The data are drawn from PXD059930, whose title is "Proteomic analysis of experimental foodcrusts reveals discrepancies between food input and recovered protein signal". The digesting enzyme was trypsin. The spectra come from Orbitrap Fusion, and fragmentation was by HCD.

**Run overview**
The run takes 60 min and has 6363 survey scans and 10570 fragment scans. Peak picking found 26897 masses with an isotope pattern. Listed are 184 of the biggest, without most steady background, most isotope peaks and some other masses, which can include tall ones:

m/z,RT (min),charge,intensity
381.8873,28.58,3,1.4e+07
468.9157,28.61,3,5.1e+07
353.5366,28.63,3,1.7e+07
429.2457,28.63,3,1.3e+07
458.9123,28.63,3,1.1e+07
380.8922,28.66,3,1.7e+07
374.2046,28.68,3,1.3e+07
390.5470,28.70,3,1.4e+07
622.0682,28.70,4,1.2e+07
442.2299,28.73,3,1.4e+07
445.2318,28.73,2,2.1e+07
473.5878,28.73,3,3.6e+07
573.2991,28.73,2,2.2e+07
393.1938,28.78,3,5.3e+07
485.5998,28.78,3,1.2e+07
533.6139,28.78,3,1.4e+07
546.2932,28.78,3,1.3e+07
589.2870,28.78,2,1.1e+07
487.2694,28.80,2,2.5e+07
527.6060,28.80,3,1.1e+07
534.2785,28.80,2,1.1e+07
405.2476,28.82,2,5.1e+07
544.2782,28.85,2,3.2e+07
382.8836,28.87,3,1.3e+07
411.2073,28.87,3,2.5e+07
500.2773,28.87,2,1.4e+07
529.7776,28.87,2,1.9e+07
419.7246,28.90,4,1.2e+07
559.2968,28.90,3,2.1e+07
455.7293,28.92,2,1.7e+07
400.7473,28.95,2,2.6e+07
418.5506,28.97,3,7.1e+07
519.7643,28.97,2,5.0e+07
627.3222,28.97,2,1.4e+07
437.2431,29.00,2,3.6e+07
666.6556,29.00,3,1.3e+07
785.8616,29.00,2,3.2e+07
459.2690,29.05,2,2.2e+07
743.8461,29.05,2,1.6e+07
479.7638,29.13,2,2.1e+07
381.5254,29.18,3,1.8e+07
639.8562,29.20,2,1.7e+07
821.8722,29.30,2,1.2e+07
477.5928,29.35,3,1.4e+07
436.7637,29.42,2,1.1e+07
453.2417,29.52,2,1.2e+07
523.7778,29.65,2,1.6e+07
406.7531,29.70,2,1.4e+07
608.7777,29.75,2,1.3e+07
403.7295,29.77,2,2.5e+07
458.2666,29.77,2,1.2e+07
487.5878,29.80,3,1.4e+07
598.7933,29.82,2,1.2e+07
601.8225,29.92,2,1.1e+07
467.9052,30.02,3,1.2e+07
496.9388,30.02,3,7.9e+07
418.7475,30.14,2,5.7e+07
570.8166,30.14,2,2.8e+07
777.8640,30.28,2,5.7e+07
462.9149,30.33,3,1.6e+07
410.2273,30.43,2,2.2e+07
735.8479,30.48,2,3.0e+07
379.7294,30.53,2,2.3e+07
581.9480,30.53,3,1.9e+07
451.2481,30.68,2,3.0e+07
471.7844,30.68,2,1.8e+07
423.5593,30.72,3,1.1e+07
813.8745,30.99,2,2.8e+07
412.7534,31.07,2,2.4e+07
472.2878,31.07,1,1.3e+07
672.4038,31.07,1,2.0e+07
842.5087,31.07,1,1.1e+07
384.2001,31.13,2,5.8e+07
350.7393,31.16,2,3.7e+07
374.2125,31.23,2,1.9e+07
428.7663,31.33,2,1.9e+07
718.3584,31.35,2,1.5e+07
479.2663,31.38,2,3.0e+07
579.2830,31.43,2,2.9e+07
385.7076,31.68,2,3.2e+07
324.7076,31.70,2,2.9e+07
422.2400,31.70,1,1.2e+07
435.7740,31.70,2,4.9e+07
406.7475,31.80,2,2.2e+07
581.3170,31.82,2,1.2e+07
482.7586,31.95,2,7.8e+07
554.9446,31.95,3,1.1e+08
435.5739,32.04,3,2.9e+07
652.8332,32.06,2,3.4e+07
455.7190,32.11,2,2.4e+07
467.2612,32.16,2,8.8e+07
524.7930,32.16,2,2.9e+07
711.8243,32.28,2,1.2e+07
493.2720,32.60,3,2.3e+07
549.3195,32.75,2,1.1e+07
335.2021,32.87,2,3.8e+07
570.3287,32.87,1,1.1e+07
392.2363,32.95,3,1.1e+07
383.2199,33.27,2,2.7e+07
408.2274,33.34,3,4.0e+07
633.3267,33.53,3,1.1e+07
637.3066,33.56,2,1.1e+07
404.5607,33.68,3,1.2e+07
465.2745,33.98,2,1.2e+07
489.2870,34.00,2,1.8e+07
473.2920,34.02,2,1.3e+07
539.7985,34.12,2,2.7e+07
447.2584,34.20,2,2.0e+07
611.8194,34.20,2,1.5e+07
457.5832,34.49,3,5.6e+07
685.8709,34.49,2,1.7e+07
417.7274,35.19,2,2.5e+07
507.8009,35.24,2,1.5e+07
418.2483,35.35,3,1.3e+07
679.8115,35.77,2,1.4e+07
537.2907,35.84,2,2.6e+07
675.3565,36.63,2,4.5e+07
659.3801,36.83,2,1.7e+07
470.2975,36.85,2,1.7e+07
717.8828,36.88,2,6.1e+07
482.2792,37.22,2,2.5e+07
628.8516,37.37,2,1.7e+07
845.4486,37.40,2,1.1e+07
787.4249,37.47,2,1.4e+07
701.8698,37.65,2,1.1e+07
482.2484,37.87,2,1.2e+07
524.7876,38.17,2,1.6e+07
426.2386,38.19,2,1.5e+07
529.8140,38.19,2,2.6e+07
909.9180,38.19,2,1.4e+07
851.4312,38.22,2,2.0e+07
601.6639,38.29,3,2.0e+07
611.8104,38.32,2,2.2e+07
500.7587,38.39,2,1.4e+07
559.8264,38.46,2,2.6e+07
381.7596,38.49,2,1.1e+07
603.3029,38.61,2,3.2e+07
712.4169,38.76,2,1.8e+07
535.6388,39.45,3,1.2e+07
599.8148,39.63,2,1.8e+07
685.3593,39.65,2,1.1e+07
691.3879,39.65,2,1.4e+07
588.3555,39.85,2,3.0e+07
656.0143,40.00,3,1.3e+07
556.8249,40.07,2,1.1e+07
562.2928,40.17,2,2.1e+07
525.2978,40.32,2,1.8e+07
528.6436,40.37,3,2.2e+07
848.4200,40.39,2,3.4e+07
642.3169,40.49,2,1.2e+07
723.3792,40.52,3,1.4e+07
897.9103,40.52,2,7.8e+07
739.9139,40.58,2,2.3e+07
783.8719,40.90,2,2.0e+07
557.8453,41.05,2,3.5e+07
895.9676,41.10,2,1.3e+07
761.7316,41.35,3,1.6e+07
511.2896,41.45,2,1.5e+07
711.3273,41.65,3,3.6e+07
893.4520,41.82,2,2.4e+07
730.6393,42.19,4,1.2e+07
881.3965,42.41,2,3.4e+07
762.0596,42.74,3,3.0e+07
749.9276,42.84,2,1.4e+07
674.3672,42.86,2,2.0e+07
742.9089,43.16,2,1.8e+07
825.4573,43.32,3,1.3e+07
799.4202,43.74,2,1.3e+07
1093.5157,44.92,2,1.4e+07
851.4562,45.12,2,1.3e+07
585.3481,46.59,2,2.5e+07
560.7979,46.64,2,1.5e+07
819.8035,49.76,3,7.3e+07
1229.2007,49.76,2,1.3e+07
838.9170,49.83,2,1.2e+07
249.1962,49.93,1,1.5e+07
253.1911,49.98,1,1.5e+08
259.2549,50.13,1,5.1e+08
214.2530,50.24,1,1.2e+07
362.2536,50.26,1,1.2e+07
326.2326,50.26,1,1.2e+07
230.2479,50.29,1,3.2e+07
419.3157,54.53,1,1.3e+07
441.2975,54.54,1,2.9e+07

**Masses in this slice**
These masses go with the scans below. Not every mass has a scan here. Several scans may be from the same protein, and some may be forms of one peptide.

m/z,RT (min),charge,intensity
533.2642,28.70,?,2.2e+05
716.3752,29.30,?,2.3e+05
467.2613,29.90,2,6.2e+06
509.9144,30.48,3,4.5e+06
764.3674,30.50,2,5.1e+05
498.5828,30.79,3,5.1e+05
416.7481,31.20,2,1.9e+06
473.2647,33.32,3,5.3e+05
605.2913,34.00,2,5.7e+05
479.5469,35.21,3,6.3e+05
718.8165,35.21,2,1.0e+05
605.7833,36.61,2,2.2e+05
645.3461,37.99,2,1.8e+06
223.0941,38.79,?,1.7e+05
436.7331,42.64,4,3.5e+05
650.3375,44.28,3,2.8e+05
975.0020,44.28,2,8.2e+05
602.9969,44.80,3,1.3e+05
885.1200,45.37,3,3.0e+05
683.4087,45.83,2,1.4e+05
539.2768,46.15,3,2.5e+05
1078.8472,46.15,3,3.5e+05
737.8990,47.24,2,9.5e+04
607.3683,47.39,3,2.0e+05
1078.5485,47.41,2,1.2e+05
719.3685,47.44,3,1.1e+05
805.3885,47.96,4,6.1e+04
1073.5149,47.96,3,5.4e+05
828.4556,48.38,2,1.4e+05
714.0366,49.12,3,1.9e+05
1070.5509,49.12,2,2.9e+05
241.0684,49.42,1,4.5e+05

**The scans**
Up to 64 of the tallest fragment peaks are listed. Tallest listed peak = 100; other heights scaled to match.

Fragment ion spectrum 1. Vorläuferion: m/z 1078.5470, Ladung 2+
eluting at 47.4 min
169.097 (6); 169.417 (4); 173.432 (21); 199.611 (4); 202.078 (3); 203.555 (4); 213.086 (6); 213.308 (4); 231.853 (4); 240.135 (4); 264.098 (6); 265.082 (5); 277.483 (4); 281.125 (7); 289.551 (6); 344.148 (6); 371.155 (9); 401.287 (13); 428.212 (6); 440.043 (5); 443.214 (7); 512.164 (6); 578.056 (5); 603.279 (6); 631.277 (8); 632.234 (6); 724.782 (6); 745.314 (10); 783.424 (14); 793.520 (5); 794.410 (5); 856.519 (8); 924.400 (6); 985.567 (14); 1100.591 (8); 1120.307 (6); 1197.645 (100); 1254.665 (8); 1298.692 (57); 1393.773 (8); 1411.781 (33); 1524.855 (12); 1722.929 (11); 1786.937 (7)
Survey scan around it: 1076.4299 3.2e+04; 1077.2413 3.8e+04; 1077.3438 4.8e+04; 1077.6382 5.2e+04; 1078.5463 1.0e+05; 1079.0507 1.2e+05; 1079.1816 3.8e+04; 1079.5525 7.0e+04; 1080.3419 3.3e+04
Ranking: {"NPSADM(+15.99)LLTPDELNLDLIR": "99%"}
From: fructokinase (Q42645)
Assigned peaks:
ion	m/z
internal PD	213.09
b3-H2O	281.13
internal PSAD	371.16
y3	401.29
internal PSADM(+15.99)L	631.28
b6	632.23
b7	745.31
y7	856.52
y8	985.57
y9	1100.59
y10	1197.65
y11	1298.69
y12-H2O	1393.77
y12	1411.78
y13	1524.86
y15-CH4SO	1722.93
y15	1786.94

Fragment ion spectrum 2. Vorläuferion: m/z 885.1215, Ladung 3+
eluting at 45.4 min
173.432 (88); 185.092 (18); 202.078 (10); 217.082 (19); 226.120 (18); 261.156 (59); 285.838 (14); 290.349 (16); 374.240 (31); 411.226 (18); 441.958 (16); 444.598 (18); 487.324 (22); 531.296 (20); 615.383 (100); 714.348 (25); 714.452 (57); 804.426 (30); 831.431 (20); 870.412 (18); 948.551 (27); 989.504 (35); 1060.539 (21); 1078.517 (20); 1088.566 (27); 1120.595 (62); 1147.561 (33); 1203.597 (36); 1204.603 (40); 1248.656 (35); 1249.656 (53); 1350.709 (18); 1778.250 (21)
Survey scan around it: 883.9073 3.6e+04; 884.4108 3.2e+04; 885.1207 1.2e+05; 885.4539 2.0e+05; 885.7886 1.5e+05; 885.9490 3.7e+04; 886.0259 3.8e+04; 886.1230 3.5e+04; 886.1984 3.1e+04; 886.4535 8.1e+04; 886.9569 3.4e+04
Ranking: {"GSLDGFKVNAVDTTGAGDSFVGALLNK": "90%"}
From: fructokinase (Q42645)
Assigned peaks:
ion	m/z
internal DT	217.08
y2	261.16
y3	374.24
y4	487.32
y6	615.38
y7	714.45
b8	804.43
y9	948.55
b10	989.50
b11	1088.57
y11	1120.60
b12	1203.60
b12 13C	1204.60
y13	1248.66
y13 13C	1249.66

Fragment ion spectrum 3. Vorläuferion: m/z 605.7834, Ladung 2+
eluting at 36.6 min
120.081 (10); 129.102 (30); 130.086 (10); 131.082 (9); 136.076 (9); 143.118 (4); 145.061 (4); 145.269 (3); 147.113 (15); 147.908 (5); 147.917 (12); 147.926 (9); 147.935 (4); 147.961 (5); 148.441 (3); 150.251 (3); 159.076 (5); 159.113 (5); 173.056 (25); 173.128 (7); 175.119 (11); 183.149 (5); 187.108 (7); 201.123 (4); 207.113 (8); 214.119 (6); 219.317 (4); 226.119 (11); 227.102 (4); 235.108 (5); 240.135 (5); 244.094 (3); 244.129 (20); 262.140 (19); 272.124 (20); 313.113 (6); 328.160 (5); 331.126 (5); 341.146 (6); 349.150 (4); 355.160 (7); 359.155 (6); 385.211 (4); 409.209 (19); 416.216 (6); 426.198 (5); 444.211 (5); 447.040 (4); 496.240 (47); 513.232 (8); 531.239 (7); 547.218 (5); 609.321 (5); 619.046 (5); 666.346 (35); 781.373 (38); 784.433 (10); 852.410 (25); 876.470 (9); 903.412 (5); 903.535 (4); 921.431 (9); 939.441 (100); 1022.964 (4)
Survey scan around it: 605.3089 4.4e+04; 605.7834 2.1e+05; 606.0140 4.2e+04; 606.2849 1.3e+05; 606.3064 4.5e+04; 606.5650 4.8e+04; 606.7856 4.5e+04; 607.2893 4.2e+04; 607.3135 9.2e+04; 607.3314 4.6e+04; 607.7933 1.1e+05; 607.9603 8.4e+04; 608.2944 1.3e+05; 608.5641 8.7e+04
Ranking: {"N(+0.98)GVSADGLSFDK": "98%"}
From: fructokinase (Q42645)
Assigned peaks:
ion	m/z
immonium F	120.08
y1-H2O	129.10
y1-NH3	130.09
internal SA-CO	131.08
a2	145.06
y1	147.11
internal SA	159.08
internal VS-CO	159.11
b2	173.06
internal LS-CO	173.13
internal VS	187.11
internal LS	201.12
internal SF-CO	207.11
internal SF	235.11
internal ADG	244.09
a3	244.13
y2	262.14
b3	272.12
internal SADG	331.13
b4-H2O	341.15
b4	359.16
y3	409.21
y4	496.24
y5	609.32
y6	666.35
y7	781.37
y8	852.41
y9-H2O	921.43
y9	939.44

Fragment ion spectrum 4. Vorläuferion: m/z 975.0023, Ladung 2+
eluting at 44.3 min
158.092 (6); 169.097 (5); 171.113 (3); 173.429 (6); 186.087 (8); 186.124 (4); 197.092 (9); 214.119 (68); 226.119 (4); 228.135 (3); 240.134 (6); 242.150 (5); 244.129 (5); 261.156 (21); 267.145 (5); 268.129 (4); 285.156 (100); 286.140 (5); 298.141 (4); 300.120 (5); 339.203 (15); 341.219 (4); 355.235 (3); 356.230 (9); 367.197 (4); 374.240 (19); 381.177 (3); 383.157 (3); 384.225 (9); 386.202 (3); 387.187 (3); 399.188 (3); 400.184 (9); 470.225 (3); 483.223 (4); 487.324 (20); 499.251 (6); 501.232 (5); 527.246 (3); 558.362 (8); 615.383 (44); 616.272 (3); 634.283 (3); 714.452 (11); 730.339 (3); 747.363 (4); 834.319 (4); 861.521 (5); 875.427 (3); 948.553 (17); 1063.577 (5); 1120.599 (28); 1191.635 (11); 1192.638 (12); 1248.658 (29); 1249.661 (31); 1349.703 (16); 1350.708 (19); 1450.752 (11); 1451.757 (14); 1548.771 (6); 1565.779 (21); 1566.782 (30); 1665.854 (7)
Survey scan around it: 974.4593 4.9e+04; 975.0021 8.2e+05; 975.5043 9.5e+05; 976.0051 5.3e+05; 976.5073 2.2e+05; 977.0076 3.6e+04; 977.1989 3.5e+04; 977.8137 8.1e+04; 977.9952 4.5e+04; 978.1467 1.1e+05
Against scan 2, this peptide measures about 704.35 Da lighter. Shared peaks include scan 2's y2, y3, y4, y6, y7, y9, y11 and y13. Moved by the same mass: scan 2's b10 to 285.16 (b3 here), b12 to 499.25 (b5 here).
Ranking: {"VNAVDTTGAGDSFVGALLNK": "99%"}
From: fructokinase (Q42645)
Assigned peaks:
ion	m/z
internal NA-CO	158.09
internal AV	171.11
internal NA	186.09
a2	186.12
b2-NH3	197.09
b2	214.12
internal LN	228.14
internal GAL	242.15
y2-NH3	244.13
y2	261.16
b3-H2O	267.15
b3-NH3	268.13
b3	285.16
internal AVD	286.14
internal LLN	341.22
internal GALL	355.24
y3-H2O	356.23
b4-NH3	367.20
y3	374.24
b4	384.23
internal AVDT	387.19
internal NAVD	400.18
y4	487.32
b5	499.25
y5	558.36
y6	615.38
y7	714.45
y8	861.52
y9	948.55
y10	1063.58
y11	1120.60
y12	1191.64
y12 13C	1192.64
y13	1248.66
y13 13C	1249.66
y14	1349.70
y14 13C	1350.71
y15	1450.75
y15 13C	1451.76
y16	1565.78
y16 13C	1566.78

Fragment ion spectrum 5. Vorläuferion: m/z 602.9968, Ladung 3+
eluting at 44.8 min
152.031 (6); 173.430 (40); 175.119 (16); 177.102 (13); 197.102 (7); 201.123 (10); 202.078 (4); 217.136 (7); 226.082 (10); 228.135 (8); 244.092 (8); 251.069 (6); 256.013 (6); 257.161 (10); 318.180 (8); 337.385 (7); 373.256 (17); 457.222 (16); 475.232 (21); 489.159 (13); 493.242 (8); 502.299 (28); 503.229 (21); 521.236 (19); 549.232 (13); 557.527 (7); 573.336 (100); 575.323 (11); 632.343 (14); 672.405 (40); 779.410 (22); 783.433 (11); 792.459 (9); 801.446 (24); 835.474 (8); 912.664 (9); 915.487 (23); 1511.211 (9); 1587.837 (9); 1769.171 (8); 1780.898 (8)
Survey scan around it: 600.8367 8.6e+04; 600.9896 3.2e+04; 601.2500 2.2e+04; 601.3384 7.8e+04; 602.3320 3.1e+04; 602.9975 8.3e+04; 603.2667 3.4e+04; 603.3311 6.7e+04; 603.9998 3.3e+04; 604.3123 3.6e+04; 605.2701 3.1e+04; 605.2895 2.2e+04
Ranking: {"GFKEIGFLNEVAEVVR": "99%"}
From: Glutamate--cysteine ligase (BVRB_5g122980, A0A0J8BCR7)
Assigned peaks:
ion	m/z
y1	175.12
a2	177.10
internal NE-H2O	226.08
internal LN	228.14
internal NE	244.09
y2-NH3	257.16
internal IGF	318.18
y3	373.26
y4	502.30
y5	573.34
b5	575.32
b6	632.34
y6	672.41
b7	779.41
y7-H2O	783.43
y7	801.45
y8	915.49

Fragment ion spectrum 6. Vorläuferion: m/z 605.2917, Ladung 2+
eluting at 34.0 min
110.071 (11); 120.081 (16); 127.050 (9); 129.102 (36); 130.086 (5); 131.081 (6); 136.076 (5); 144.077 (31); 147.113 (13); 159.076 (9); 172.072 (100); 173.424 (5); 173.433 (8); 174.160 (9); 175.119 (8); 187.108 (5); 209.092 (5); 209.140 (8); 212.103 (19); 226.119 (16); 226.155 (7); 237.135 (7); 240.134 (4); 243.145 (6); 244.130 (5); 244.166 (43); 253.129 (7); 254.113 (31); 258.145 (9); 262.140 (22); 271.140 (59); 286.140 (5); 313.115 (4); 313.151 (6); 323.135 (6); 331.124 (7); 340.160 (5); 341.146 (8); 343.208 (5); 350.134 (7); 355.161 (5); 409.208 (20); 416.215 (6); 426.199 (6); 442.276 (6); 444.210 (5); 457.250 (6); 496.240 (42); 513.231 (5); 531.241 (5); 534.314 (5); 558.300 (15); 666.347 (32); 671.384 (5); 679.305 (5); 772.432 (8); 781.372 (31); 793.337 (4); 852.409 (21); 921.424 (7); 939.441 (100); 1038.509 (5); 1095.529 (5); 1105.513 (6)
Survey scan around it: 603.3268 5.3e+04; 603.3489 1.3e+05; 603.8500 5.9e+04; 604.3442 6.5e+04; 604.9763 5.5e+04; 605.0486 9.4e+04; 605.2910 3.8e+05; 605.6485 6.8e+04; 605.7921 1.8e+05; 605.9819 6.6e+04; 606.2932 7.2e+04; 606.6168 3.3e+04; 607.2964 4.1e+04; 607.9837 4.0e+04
Against scan 3, this peptide measures about 0.98 Da lighter. Recurring here: scan 3's y1, y2, y3, y4, y6, y7, y8 and y9. Moved by the same mass: that scan's b2 to 172.07, b3 to 271.14.
Ranking: {"NGVSADGLSFDK": "99%"}
From: fructokinase (Q42645)
Assigned peaks:
ion	m/z
immonium F	120.08
y1-H2O	129.10
y1-NH3	130.09
internal SA-CO	131.08
a2	144.08
y1	147.11
internal SA	159.08
b2	172.07
internal VS	187.11
internal VSA-H2O	240.13
a3	243.15
y2-H2O	244.13
b3-H2O	253.13
b3-NH3	254.11
internal VSA	258.15
y2	262.14
b3	271.14
internal DGL	286.14
internal SADG	331.12
b4-H2O	340.16
b4-NH3	341.15
internal SFD	350.13
y3	409.21
y4	496.24
y6	666.35
y7	781.37
y8	852.41
y9-H2O	921.42
y9	939.44
y10	1038.51
y11	1095.53
Looks chimeric with: KVEPEPSFETLTNPAR (3+), giving y1 175.12, y3 343.21, y4 457.25, y5 558.30, y6 671.38, y7 772.43

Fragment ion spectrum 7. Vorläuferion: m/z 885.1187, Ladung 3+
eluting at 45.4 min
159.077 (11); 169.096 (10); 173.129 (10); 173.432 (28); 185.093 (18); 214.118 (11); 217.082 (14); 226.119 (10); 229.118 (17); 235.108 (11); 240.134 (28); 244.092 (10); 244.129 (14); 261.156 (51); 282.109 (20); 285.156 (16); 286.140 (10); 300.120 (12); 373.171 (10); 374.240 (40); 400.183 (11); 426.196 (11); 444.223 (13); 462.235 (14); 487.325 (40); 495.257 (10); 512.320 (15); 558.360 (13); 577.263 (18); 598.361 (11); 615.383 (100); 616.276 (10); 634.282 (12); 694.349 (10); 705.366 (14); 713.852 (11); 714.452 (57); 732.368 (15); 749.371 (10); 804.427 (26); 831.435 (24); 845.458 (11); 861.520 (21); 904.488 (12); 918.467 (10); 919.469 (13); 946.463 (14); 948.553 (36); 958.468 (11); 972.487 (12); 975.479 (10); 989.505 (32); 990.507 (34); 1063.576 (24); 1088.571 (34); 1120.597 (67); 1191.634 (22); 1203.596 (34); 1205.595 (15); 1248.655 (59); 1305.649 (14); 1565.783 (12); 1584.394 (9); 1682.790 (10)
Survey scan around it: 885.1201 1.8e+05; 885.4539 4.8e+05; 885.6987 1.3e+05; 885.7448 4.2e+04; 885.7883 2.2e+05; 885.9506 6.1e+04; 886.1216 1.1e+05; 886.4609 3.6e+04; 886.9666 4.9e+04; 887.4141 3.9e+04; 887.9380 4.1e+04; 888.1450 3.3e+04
Same precursor as scan 2 and at about the same time. Recurring here: that scan's y2, y3, y4, y6, y7, y9, y11 and y13.
Ranking: {"GSLDGFKVNAVDTTGAGDSFVGALLNK": "99%"}
From: fructokinase (Q42645)
Assigned peaks:
ion	m/z
internal TG	159.08
internal VN	214.12
internal DT	217.08
internal LD	229.12
internal SF	235.11
b3-H2O	240.13
internal AGD	244.09
y2-NH3	244.13
y2	261.16
internal VNA	285.16
internal LDG	286.14
b4	373.17
y3	374.24
internal NAVD	400.18
y4	487.33
b10^2	495.26
y5	558.36
b6	577.26
y6-NH3	598.36
y6	615.38
b14-H2O^2	694.35
y7	714.45
b8	804.43
y8	861.52
b9	918.47
y9	948.55
b10-NH3	972.49
b10	989.51
b10 13C	990.51
y10	1063.58
b11	1088.57
y11	1120.60
y12	1191.63
b12	1203.60
y13	1248.66
y16	1565.78

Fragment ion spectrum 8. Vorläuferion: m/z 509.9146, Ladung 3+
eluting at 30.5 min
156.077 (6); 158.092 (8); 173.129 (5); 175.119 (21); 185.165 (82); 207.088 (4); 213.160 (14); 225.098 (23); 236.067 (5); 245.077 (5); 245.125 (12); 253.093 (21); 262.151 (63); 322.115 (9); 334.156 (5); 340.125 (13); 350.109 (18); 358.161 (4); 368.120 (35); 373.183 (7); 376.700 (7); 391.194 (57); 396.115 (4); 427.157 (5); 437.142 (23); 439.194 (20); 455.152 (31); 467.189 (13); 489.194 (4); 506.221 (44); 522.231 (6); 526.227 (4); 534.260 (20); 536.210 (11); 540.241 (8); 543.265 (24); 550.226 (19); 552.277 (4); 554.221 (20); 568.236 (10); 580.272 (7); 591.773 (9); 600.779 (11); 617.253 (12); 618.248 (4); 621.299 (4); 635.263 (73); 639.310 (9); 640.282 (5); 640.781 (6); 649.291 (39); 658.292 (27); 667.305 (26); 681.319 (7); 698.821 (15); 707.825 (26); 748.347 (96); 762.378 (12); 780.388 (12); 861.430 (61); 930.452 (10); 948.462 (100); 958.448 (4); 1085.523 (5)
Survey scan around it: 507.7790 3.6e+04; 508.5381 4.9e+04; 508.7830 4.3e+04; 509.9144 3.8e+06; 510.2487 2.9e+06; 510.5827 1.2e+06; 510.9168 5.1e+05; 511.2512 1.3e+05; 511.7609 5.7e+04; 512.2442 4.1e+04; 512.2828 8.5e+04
Ranking: {"IVDDHSIIEDESR": "99%"}
From: fructokinase (Q42645)
Assigned peaks:
ion	m/z
y1-NH3	158.09
y1	175.12
a2	185.17
internal HS-H2O	207.09
b2	213.16
internal HS	225.10
internal ED	245.08
y2-NH3	245.13
internal DH	253.09
y2	262.15
internal DHS-H2O	322.12
b6^2	334.16
internal DHS	340.13
internal IED	358.16
internal DDH	368.12
y3-H2O	373.18
y3	391.19
y11^3	439.19
internal DDHS	455.15
internal VDDH	467.19
y4-NH3	489.19
y4	506.22
y9-H2O^2	534.26
y9^2	543.27
a5	552.28
b5	580.27
y10-H2O^2	591.77
y10^2	600.78
y5-H2O	617.25
y5	635.26
a6	639.31
b6-H2O	649.29
y11^2	658.29
b6	667.31
y12-H2O^2	698.82
y12^2	707.83
y6	748.35
b7-H2O	762.38
b7	780.39
y7	861.43
y8-H2O	930.45
y8	948.46
y9	1085.52

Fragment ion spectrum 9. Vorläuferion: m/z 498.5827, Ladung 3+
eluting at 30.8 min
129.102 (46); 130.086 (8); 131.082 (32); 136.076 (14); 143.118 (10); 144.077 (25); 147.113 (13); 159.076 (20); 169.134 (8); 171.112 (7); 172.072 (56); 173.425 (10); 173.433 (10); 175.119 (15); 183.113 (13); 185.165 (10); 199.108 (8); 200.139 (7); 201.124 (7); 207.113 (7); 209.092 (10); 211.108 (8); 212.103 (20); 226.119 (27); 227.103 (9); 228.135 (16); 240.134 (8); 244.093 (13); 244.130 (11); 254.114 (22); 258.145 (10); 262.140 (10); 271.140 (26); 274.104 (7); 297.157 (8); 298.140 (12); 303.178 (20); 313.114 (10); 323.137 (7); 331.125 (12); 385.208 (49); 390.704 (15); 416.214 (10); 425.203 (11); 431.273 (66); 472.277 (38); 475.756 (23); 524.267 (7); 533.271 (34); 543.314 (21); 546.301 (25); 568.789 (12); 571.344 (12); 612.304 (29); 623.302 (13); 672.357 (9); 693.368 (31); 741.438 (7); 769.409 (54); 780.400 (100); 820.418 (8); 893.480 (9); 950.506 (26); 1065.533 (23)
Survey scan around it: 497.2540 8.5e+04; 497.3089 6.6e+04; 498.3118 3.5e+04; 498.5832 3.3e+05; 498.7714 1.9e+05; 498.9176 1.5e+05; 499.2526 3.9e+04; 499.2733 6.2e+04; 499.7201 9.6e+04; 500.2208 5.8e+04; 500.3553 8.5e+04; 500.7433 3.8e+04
Compared with scan 6, the neutral mass is about 284.16 Da heavier. The peaks in common include scan 6's b2 and b3. Shifted by that mass: that scan's y1 to 431.27 (y4 here), y2 to 546.30 (y5 here), y3 to 693.37 (y6 here), y4 to 780.40 (y7 here), y6 to 950.51 (y9 here).
Ranking: {"NGVSADGLSFDKGAR": "99%"}
From: fructokinase (Q42645)
Assigned peaks:
ion	m/z
internal SA-CO	131.08
internal GL-CO	143.12
a2	144.08
internal SA	159.08
internal GL	171.11
b2	172.07
y1	175.12
internal LS-H2O	183.11
internal LS	201.12
internal VSA-H2O	240.13
internal ADG	244.09
internal DK	244.13
b3-NH3	254.11
internal VSA	258.15
b3	271.14
internal SAD	274.10
y3	303.18
internal SADG	331.13
y7^2	390.70
y4	431.27
y9^2	475.76
y10-H2O^2	524.27
y10^2	533.27
y5	546.30
y11^2	568.79
y12^2	612.30
y6	693.37
y7	780.40
y8	893.48
y9	950.51
y10	1065.53

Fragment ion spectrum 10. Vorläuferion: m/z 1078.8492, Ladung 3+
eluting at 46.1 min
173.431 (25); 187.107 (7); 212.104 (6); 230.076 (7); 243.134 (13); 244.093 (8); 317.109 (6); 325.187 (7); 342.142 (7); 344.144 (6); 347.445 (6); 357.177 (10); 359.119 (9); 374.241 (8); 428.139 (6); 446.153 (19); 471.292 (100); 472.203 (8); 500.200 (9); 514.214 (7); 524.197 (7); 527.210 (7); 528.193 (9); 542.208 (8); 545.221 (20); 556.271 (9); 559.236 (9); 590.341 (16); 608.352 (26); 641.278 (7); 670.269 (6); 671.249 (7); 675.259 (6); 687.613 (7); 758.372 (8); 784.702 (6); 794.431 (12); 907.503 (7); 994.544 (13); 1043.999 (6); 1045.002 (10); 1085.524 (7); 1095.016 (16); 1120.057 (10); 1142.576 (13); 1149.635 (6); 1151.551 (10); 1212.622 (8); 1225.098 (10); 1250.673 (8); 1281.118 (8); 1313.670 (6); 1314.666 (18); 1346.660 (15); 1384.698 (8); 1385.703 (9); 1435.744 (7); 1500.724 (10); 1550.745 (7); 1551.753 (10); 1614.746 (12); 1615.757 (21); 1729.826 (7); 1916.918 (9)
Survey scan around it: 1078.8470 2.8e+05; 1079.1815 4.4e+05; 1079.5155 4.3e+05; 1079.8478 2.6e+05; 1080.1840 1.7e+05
Ranking: {"VSDNELEFLTGNSTIDDATAM(+15.99)SLWHPNLK": "90%"}
From: fructokinase (Q42645)
Assigned peaks:
ion	m/z
b2	187.11
internal SDN	317.11
internal PNL	325.19
internal IDD	344.14
internal NEL	357.18
internal DNE	359.12
y3	374.24
internal SDNE	446.15
y4	471.29
internal DNEL	472.20
b5-H2O	527.21
b5-NH3	528.19
b5	545.22
y5	608.35
b6-NH3	641.28
y6	794.43
y7	907.50
y8	994.54
y19^2	1044.00
y20-H2O^2	1085.52
y10	1212.62
y11	1313.67
y12	1384.70
y12 13C	1385.70
y14	1614.75
y14 13C	1615.76

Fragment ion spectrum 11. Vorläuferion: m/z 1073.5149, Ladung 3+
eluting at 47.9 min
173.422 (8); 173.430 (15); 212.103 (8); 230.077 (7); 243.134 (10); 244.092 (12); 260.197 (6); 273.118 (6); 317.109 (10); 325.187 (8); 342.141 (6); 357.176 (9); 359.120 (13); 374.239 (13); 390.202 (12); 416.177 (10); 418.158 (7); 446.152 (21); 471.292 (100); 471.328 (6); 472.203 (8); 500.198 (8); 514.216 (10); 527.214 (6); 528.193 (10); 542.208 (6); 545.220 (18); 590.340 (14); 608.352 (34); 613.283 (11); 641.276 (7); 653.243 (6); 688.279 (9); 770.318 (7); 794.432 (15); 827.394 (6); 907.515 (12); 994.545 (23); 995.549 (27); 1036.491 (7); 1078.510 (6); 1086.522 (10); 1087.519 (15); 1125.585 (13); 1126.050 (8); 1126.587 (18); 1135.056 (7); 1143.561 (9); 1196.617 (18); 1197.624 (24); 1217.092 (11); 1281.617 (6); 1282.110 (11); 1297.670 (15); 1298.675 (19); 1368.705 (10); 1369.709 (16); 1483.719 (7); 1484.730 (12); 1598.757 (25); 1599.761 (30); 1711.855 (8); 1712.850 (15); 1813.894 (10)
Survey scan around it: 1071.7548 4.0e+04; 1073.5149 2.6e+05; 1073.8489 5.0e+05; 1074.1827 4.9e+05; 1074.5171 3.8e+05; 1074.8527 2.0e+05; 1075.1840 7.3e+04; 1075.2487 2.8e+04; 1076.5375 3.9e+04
Relative to scan 10, this peptide measures about 16.00 Da lighter. Recurring here: scan 10's b5, y3, y4, y5, y6, y7 and y8. Moved by the same mass: that scan's y10 to 1196.62, y11 to 1297.67, y12 to 1368.71, y14 to 1598.76.
Ranking: {"VSDNELEFLTGNSTIDDATAMSLWHPNLK": "99%"}
From: fructokinase (Q42645)
Assigned peaks:
ion	m/z
internal PN	212.10
internal DN	230.08
internal EL	243.13
internal NE	244.09
y2	260.20
internal TGN	273.12
internal SDN	317.11
internal PNL	325.19
internal NEL	357.18
internal DNE	359.12
y3	374.24
internal LEF	390.20
b4	416.18
internal SDNE	446.15
y4	471.29
internal DNEL	472.20
b5-H2O	527.21
b5-NH3	528.19
b5	545.22
y5	608.35
b6-NH3	641.28
b7-NH3	770.32
y6	794.43
y7	907.52
y8	994.55
y8 13C	995.55
y20^2	1086.52
y9	1125.59
y9 13C	1126.59
y10	1196.62
y10 13C	1197.62
y11	1297.67
y11 13C	1298.68
y12	1368.71
y12 13C	1369.71
y14	1598.76
y14 13C	1599.76
y15	1711.86
y15 13C	1712.85

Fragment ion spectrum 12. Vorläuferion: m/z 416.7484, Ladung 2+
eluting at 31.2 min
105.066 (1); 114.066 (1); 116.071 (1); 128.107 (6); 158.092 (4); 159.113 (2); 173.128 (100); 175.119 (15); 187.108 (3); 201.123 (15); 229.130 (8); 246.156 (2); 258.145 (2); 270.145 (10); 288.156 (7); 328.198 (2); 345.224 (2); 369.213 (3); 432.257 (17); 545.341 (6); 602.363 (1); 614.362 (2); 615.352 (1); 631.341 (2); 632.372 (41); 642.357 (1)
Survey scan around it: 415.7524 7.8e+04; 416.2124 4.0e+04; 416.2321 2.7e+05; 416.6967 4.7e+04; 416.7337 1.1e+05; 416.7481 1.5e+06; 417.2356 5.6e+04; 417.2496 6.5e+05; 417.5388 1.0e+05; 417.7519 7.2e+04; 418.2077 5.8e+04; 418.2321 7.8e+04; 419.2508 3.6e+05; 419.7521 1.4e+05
Ranking: {"SISISVAR": "90%"}
Assigned peaks:
ion	m/z
y1-NH3	158.09
internal SV-CO	159.11
a2	173.13
y1	175.12
internal SV	187.11
b2	201.12
y2-NH3	229.13
y2	246.16
internal SVA	258.15
b3-H2O	270.15
b3	288.16
y3-NH3	328.20
y3	345.22
y4	432.26
y5	545.34
y6-H2O	614.36
y6-NH3	615.35
y6	632.37

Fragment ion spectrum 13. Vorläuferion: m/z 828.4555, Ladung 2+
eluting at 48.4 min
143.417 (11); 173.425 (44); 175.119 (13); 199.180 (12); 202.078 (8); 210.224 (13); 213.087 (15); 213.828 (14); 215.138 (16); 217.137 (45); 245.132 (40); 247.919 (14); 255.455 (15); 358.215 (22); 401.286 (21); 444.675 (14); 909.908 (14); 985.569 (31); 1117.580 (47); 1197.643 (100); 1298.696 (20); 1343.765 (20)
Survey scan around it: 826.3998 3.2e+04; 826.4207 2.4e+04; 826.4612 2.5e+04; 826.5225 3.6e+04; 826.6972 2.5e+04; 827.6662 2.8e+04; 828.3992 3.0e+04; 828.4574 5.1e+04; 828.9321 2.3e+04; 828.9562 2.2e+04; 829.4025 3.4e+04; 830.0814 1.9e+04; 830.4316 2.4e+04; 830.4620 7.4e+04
Compared with scan 1, the neutral mass is about 500.18 Da lighter. Shared peaks include that scan's y3, y8, y10 and y11. Shifted by that mass: scan 1's b7 to 245.13 (b2 here).
Ranking: {"MLLTPDELNLDLIR": "90%"}
From: fructokinase (Q42645)
Assigned peaks:
ion	m/z
y1	175.12
internal PD	213.09
internal LT	215.14
a2	217.14
b2	245.13
b3	358.22
y3	401.29
y8	985.57
y10	1197.64
y11	1298.70

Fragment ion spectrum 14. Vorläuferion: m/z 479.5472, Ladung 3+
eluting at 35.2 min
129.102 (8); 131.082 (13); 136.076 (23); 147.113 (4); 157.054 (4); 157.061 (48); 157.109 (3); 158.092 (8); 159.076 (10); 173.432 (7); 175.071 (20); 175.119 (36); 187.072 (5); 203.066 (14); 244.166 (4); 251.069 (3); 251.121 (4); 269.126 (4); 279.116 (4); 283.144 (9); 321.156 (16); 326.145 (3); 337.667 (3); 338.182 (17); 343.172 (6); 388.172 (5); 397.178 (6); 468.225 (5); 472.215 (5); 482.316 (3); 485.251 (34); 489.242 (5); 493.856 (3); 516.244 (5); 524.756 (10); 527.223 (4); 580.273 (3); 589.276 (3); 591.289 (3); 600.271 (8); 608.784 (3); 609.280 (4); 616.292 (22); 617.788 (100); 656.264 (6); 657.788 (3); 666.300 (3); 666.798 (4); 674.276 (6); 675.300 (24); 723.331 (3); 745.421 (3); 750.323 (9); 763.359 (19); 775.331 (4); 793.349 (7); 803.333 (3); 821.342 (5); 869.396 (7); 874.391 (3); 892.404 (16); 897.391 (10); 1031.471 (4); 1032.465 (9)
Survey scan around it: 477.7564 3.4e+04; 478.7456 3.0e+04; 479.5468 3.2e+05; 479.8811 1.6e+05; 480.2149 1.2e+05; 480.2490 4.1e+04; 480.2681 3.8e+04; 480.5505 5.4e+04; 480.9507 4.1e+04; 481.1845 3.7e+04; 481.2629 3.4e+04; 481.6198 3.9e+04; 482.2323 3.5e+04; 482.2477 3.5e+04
Ranking: {"SDGEREFMFYR": "99%"}
From: fructokinase (Q42645)
Assigned peaks:
ion	m/z
immonium Y	136.08
y1-H2O	157.11
y1-NH3	158.09
internal GE-CO	159.08
a2	175.07
y1	175.12
internal GE	187.07
b2	203.07
internal FM-CO	251.12
internal FM	279.12
y2-NH3	321.16
y2	338.18
internal GER	343.17
y3-NH3	468.23
internal GERE	472.22
y3	485.25
y7-NH3^2	516.24
y7^2	524.76
b5-H2O	527.22
y8-H2O^2	580.27
y8^2	589.28
y9-H2O^2	608.78
y9-NH3^2	609.28
y4	616.29
y9^2	617.79
b6-H2O	656.26
y10-H2O^2	666.30
y10-H2O^2 13C	666.80
b6	674.28
y10^2	675.30
y5	763.36
a7	793.35
b7-H2O	803.33
b7	821.34
y6-H2O	874.39
y6	892.40
y7-NH3	1031.47

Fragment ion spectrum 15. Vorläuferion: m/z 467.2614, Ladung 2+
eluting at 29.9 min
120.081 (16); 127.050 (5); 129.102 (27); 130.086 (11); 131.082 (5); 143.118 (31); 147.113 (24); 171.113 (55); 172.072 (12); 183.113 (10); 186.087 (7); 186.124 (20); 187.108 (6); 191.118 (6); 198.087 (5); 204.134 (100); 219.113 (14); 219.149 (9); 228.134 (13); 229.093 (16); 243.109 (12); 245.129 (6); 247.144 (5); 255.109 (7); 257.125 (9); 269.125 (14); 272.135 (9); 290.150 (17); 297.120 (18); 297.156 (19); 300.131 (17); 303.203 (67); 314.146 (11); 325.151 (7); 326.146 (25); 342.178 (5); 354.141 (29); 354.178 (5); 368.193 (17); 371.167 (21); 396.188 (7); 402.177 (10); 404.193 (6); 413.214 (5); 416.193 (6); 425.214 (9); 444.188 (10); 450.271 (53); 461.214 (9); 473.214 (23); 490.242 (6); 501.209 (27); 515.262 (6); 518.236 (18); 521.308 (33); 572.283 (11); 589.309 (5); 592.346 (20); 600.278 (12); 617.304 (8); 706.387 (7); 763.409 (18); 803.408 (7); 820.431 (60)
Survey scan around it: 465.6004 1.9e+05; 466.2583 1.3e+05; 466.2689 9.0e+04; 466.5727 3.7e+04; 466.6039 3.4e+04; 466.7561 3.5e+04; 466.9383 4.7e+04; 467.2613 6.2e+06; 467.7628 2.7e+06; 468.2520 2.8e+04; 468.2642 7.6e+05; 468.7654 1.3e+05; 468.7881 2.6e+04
Ranking: {"LGGNAAFVGK": "99%"}
From: fructokinase (Q42645)
Assigned peaks:
ion	m/z
immonium F	120.08
y1-H2O	129.10
y1-NH3	130.09
a2	143.12
y1	147.11
b2	171.11
internal GN	172.07
internal NA	186.09
y2-H2O	186.12
y2-NH3	187.11
internal AF-CO	191.12
y2	204.13
internal AF	219.11
internal FV-CO	219.15
b3	228.13
internal GGN	229.09
internal GNA	243.11
internal FV	247.14
internal NAA	257.13
internal AAF	290.15
internal GGNA	300.13
y3	303.20
internal GNAA	314.15
b4-NH3	325.15
b4	342.18
b5-NH3	396.19
internal NAAF	404.19
b5	413.21
y4	450.27
y5	521.31
y6	592.35
y7	706.39
y8	763.41
y9-NH3	803.41
y9	820.43

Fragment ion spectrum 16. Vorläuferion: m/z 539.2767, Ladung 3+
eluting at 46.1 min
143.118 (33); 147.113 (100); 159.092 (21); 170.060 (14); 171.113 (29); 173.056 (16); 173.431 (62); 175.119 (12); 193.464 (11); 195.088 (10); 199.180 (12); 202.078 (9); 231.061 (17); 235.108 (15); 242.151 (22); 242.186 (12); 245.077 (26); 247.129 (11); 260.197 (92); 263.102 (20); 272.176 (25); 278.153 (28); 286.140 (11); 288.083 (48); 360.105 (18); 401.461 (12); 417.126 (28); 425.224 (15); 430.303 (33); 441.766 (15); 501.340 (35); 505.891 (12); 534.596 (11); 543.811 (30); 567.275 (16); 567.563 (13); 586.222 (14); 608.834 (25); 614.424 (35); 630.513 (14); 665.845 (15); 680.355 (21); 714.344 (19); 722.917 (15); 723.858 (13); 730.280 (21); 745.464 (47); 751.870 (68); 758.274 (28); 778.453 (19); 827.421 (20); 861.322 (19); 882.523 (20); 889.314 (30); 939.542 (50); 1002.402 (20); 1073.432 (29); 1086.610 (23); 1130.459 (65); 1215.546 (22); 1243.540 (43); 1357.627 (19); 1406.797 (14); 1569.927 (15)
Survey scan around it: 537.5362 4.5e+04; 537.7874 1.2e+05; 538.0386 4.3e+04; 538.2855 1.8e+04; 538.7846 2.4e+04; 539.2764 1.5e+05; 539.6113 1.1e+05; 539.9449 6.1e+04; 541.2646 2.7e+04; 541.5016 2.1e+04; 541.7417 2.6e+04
Ranking: {"LGDDEFGHMLAGILK": "99%"}
From: fructokinase (Q42645)
Assigned peaks:
ion	m/z
a2	143.12
y1	147.11
b2	171.11
internal GD	173.06
internal GH	195.09
internal DD	231.06
internal LAG	242.15
y2-H2O	242.19
internal DE	245.08
y2	260.20
b3	286.14
internal GDD	288.08
internal DDE	360.11
internal GDDE	417.13
y4	430.30
y8^2	441.77
y5	501.34
y10^2	543.81
y6	614.42
y12^2	665.85
y7	745.46
y14^2	751.87
y8	882.52
y9	939.54
b9	1002.40
y10	1086.61
a12	1215.55
b12	1243.54

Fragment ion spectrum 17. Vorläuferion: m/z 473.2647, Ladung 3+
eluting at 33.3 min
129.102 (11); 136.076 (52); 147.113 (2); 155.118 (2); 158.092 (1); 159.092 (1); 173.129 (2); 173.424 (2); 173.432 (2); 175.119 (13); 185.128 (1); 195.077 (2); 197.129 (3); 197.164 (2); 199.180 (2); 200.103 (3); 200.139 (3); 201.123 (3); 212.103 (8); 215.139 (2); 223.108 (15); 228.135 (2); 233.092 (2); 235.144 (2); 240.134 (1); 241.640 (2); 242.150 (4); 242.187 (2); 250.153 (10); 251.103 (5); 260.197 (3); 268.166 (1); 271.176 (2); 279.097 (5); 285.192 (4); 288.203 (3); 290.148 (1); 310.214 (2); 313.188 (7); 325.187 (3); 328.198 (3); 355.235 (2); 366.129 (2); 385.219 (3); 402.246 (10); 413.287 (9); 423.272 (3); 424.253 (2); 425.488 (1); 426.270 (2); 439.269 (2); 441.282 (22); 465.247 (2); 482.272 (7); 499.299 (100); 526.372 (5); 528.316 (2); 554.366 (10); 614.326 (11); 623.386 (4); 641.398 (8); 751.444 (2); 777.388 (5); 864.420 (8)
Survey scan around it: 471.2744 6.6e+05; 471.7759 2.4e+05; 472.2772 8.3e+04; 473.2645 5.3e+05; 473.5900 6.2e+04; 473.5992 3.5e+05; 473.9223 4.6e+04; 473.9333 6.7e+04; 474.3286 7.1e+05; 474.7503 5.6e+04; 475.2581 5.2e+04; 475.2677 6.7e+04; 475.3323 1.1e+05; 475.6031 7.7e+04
Ranking: {"KAGALLSYDPNLR": "99%"}
From: fructokinase (Q42645)
Assigned peaks:
ion	m/z
immonium Y	136.08
y1-NH3	158.09
internal LS-CO	173.13
y1	175.12
internal AL	185.13
internal AGA	200.10
b2	200.14
internal LS	201.12
internal PN	212.10
internal SY-CO	223.11
internal NL	228.14
internal SY-H2O	233.09
b3-NH3	240.13
y4-NH3^2	241.64
internal GAL	242.15
y4^2	250.15
internal SY	251.10
y2-NH3	271.18
internal YD	279.10
y2	288.20
internal AGAL	313.19
internal PNL	325.19
b4	328.20
internal GALL	355.24
internal SYD	366.13
y3-NH3	385.22
y3	402.25
a5	413.29
b5-H2O	423.27
b5-NH3	424.25
b5	441.28
y4-NH3	482.27
y4	499.30
a6	526.37
b6	554.37
y5	614.33
b7-H2O	623.39
b7	641.40
y6	777.39
y7	864.42

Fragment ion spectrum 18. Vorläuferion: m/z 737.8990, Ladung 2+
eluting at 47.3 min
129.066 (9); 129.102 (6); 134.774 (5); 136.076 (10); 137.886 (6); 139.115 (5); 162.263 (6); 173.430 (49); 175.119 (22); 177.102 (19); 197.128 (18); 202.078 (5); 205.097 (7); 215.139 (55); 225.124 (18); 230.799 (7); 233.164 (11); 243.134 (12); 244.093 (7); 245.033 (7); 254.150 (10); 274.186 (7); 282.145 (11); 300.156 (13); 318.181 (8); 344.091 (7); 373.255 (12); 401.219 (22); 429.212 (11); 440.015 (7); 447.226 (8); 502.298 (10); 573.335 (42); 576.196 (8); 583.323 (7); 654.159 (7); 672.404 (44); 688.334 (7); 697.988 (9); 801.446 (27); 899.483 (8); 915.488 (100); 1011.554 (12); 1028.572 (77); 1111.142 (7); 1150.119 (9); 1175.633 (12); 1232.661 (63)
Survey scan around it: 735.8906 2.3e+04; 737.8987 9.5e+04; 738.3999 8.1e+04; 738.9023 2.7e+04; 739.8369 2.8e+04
Relative to scan 5, this peptide measures about 332.19 Da lighter. Recurring here: that scan's y1, y3, y4, y5, y6, y7 and y8. Moved by the same mass: scan 5's b5 to 243.13 (b2 here), b6 to 300.16 (b3 here), b7 to 447.23 (b4 here).
Ranking: {"EIGFLNEVAEVVR": "98%"}
From: Glutamate--cysteine ligase (BVRB_5g122980, A0A0J8BCR7)
Assigned peaks:
ion	m/z
y1	175.12
internal GF-CO	177.10
internal GF	205.10
a2	215.14
b2-H2O	225.12
b2	243.13
internal NE	244.09
y2	274.19
b3-H2O	282.15
b3	300.16
internal IGF	318.18
y3	373.26
b4-H2O	429.21
b4	447.23
y4	502.30
y5	573.34
y6	672.40
y7	801.45
y8	915.49
y9-NH3	1011.55
y9	1028.57
y10	1175.63
y11	1232.66

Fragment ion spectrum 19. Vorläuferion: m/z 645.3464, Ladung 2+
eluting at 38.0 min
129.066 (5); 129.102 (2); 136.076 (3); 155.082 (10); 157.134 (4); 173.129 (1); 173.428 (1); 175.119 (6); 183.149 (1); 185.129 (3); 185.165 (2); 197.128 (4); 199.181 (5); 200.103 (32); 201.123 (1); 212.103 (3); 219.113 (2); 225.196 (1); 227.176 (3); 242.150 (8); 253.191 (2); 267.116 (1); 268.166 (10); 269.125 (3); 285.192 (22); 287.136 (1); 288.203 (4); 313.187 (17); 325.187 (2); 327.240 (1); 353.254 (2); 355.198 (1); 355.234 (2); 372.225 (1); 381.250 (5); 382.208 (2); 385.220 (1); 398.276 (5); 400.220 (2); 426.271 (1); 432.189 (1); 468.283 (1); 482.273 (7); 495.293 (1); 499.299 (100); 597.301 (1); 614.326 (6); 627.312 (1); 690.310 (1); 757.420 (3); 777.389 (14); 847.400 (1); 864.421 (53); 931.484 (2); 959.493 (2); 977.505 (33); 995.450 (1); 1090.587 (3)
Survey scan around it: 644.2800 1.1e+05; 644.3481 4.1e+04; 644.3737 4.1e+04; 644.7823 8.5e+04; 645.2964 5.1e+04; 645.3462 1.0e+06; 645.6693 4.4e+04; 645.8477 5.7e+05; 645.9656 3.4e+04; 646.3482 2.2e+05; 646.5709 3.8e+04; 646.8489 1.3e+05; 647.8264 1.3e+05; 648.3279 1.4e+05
Against scan 17, this peptide measures about 128.09 Da lighter. Shared peaks include scan 17's y1, y2, y4, y5, y6 and y7. Shifted by that mass: scan 17's b4 to 200.10 (b3 here), b5 to 313.19 (b4 here), b6 to 426.27 (b5 here).
Ranking: {"AGALLSYDPNLR": "90%", "AGAILSYDPNLR": "10%"}
From: fructokinase (Q42645)
Assigned peaks (best match):
ion	m/z
b2	129.07
immonium Y	136.08
internal AL-CO	157.13
internal LS-CO	173.13
y1	175.12
internal AL	185.13
internal LL-CO	199.18
b3	200.10
internal LS	201.12
internal PN	212.10
internal LL	227.18
internal GAL	242.15
a4	285.19
y2	288.20
b4	313.19
internal PNL	325.19
internal GALL	355.23
y3-NH3	385.22
a5	398.28
b5	426.27
y4-NH3	482.27
b6-H2O	495.29
y4	499.30
y5-NH3	597.30
y5	614.33
y6	777.39
y7-NH3	847.40
y7	864.42
y8-H2O	959.49
y8	977.51
y9	1090.59

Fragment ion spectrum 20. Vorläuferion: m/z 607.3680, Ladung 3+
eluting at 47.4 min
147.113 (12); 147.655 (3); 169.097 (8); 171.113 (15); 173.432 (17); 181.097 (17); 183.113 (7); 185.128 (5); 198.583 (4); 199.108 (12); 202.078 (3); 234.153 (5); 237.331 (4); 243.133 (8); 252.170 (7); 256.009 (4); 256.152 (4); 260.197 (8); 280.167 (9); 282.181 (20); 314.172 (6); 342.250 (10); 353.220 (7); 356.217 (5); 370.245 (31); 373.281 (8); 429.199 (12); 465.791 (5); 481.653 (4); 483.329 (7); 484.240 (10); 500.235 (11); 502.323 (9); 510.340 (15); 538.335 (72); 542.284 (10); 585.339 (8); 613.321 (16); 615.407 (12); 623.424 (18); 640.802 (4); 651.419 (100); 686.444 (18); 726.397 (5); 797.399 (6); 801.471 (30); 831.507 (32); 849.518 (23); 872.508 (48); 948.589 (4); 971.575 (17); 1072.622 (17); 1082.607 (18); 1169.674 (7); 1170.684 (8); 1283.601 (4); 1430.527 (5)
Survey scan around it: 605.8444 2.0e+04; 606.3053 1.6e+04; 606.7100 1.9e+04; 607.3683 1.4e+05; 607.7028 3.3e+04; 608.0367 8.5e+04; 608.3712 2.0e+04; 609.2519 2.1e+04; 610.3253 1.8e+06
Ranking: {"KGAIPALPTVADALELIK": "99%"}
From: fructokinase (Q42645)
Assigned peaks:
ion	m/z
y1	147.11
b2-NH3	169.10
internal VA	171.11
internal PT-H2O	181.10
internal AI	185.13
internal PT	199.11
b5^2	234.15
internal LE	243.13
y2	260.20
internal AIP	282.18
internal ALE	314.17
a4	342.25
b4-NH3	353.22
internal LEL	356.22
b4	370.25
y3	373.28
internal DALE	429.20
b10-H2O^2	465.79
internal PTVAD	484.24
y4	502.32
a6	510.34
b6	538.34
y11^2	585.34
y5	615.41
a7	623.42
b7	651.42
y6	686.44
y7	801.47
b9-H2O	831.51
b9	849.52
y8	872.51
b10	948.59
y9	971.58
y10	1072.62
y11	1169.67
y11 13C	1170.68

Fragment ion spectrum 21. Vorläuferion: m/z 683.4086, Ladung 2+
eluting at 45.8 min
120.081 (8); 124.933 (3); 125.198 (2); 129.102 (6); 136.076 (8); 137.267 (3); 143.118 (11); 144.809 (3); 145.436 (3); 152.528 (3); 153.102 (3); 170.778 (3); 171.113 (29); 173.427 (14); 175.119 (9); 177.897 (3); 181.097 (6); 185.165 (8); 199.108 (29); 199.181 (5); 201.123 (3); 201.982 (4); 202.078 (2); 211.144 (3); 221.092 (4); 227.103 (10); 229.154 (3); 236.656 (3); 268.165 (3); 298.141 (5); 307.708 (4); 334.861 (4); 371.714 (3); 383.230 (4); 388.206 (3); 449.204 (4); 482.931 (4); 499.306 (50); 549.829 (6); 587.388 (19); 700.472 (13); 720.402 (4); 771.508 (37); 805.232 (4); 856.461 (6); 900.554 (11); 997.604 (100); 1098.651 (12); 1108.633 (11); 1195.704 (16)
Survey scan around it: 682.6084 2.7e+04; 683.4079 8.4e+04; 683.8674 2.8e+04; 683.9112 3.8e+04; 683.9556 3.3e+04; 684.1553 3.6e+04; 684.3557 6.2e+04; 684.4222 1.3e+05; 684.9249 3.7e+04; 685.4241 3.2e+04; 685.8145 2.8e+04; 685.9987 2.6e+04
Ranking: {"GLPTPEALSIVLR": "99%"}
From: Ubiquitin-like domain-containing protein (BVRB_008240, A0A0J8DX51)
Assigned peaks:
ion	m/z
a2	143.12
b2-H2O	153.10
b2	171.11
y1	175.12
internal PT-H2O	181.10
internal PT	199.11
internal LS	201.12
internal LP	211.14
internal PE	227.10
b3	268.17
internal PEA	298.14
y9^2	499.31
y10^2	549.83
y5	587.39
y6	700.47
y7	771.51
y8	900.55
y9	997.60
y10	1098.65
y11	1195.70

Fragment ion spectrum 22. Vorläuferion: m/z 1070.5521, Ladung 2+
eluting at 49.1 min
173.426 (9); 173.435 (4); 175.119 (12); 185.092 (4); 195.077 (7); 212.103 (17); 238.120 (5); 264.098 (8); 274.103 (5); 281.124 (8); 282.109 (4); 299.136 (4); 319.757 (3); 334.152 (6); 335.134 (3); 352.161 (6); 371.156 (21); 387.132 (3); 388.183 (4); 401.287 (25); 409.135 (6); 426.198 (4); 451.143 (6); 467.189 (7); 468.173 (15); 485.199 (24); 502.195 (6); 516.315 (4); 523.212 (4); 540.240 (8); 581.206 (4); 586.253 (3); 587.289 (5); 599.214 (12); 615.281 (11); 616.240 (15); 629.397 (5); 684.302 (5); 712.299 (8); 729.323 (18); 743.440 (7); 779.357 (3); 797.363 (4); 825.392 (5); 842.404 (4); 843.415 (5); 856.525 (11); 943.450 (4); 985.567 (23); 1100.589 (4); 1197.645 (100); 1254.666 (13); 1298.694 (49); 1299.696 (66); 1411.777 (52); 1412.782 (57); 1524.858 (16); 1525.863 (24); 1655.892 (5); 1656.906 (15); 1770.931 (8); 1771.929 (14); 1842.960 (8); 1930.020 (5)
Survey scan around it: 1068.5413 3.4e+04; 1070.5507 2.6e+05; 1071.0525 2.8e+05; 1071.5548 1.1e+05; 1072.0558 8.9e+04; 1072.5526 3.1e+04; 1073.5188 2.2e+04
Compared with scan 1, the neutral mass is about 15.99 Da lighter. Recurring here: that scan's y3, y7, y8, y9, y10, y11, y12 and y13. Moved by the same mass: scan 1's b6 to 616.24, b7 to 729.32, y15 to 1770.93.
Ranking: {"NPSADMLLTPDELNLDLIR": "99%"}
From: fructokinase (Q42645)
Assigned peaks:
ion	m/z
y1	175.12
internal PS	185.09
b2-NH3	195.08
b2	212.10
internal SAD	274.10
b3-H2O	281.12
b3-NH3	282.11
b3	299.14
b4-H2O	352.16
internal PSAD	371.16
y3	401.29
b5-H2O	467.19
b5-NH3	468.17
b5	485.20
internal PSADM	502.20
y4	516.32
b6-NH3	599.21
internal PSADML	615.28
b6	616.24
y5	629.40
b7-NH3	712.30
b7	729.32
y6	743.44
b8	842.40
y7	856.53
b9	943.45
y8	985.57
y9	1100.59
y10	1197.65
y11	1298.69
y11 13C	1299.70
y12	1411.78
y12 13C	1412.78
y13	1524.86
y13 13C	1525.86
y14	1655.89
y15	1770.93
y15 13C	1771.93

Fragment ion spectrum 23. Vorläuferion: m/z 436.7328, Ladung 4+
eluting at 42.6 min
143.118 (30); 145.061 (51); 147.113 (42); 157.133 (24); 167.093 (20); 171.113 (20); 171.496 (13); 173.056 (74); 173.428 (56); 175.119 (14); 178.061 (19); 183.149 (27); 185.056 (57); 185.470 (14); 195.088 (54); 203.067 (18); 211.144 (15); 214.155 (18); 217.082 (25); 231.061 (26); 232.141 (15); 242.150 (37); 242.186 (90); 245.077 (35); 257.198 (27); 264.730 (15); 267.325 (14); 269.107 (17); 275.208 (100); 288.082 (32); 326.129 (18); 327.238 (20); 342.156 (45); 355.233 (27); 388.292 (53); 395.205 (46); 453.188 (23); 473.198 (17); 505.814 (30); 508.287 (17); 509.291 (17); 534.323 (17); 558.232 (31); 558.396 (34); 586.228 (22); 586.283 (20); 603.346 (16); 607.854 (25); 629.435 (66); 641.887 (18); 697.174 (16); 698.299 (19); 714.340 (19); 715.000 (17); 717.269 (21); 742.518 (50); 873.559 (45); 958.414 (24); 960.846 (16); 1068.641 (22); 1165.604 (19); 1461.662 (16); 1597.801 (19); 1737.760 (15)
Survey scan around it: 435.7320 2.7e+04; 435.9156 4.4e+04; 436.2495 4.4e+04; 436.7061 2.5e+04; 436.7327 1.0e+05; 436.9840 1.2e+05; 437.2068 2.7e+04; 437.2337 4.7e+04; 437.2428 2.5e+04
Relative to scan 16, the neutral mass is about 128.09 Da heavier. The peaks in common include that scan's b2 and y1. Moved by the same mass: scan 16's y2 to 388.29 (y3 here), y4 to 558.40 (y5 here), y5 to 629.44 (y6 here), y6 to 742.52 (y7 here), y7 to 873.56 (y8 here).
Ranking: {"LGDDEFGHMLAGILKK": "99%"}
From: fructokinase (Q42645)
Assigned peaks:
ion	m/z
a2	143.12
y1	147.11
b2	171.11
internal LAG	242.15
y2-H2O	257.20
y2	275.21
internal GDD	288.08
internal GHM	326.13
internal FGH	342.16
internal LAGI	355.23
y3	388.29
internal FGHM	473.20
y9^2	505.81
y10^2	534.32
y5	558.40
y11^2	607.85
y6	629.44
y7	742.52
y8	873.56
b15	1597.80

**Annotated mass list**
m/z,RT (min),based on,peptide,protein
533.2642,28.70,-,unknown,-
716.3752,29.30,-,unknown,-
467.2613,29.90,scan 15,LGGNAAFVGK,fructokinase (Q42645)
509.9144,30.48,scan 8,IVDDHSIIEDESR,fructokinase (Q42645)
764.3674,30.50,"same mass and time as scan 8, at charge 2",IVDDHSIIEDESR,fructokinase (Q42645)
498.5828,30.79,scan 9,NGVSADGLSFDKGAR,fructokinase (Q42645)
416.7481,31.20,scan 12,SISISVAR,-
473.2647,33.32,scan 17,KAGALLSYDPNLR,fructokinase (Q42645)
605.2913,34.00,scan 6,NGVSADGLSFDK,fructokinase (Q42645)
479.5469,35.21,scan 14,SDGEREFMFYR,fructokinase (Q42645)
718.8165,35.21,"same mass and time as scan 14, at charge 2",SDGEREFMFYR,fructokinase (Q42645)
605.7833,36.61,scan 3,N(+0.98)GVSADGLSFDK,fructokinase (Q42645)
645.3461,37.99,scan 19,AGALLSYDPNLR,fructokinase (Q42645)
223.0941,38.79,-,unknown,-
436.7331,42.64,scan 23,LGDDEFGHMLAGILKK,fructokinase (Q42645)
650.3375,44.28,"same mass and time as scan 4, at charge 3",VNAVDTTGAGDSFVGALLNK,fructokinase (Q42645)
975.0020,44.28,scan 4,VNAVDTTGAGDSFVGALLNK,fructokinase (Q42645)
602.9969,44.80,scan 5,GFKEIGFLNEVAEVVR,Glutamate--cysteine ligase (A0A0J8BCR7)
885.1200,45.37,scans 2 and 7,GSLDGFKVNAVDTTGAGDSFVGALLNK,fructokinase (Q42645)
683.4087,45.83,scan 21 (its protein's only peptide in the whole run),GLPTPEALSIVLR,Ubiquitin-like domain-containing protein (A0A0J8DX51) (rests on one peptide)
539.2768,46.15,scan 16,LGDDEFGHMLAGILK,fructokinase (Q42645)
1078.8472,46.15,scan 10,VSDNELEFLTGNSTIDDATAM(+15.99)SLWHPNLK,fructokinase (Q42645)
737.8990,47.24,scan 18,EIGFLNEVAEVVR,Glutamate--cysteine ligase (A0A0J8BCR7)
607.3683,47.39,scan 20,KGAIPALPTVADALELIK,fructokinase (Q42645)
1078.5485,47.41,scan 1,NPSADM(+15.99)LLTPDELNLDLIR,fructokinase (Q42645)
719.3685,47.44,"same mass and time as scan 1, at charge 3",NPSADM(+15.99)LLTPDELNLDLIR,fructokinase (Q42645)
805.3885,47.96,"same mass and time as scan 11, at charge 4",VSDNELEFLTGNSTIDDATAMSLWHPNLK,fructokinase (Q42645)
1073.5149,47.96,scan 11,VSDNELEFLTGNSTIDDATAMSLWHPNLK,fructokinase (Q42645)
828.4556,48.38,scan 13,MLLTPDELNLDLIR,fructokinase (Q42645)
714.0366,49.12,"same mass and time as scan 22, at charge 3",NPSADMLLTPDELNLDLIR,fructokinase (Q42645)
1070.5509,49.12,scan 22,NPSADMLLTPDELNLDLIR,fructokinase (Q42645)
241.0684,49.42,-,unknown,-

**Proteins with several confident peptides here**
- Scans 1, 2, 3, 4, 6, 7, 8, 9, 10, 11, 13, 14, 15, 16, 17, 19, 20, 22 and 23: 15 peptides of fructokinase (Q42645). These scans cover residues 57-97, 107-136, 166-178, 204-232, 252-291 and 310-327 of its 331 residues.
- Scans 5 and 18: 2 peptides of Glutamate--cysteine ligase (BVRB_5g122980, A0A0J8BCR7). These scans cover residues 449-464 of its 494 residues.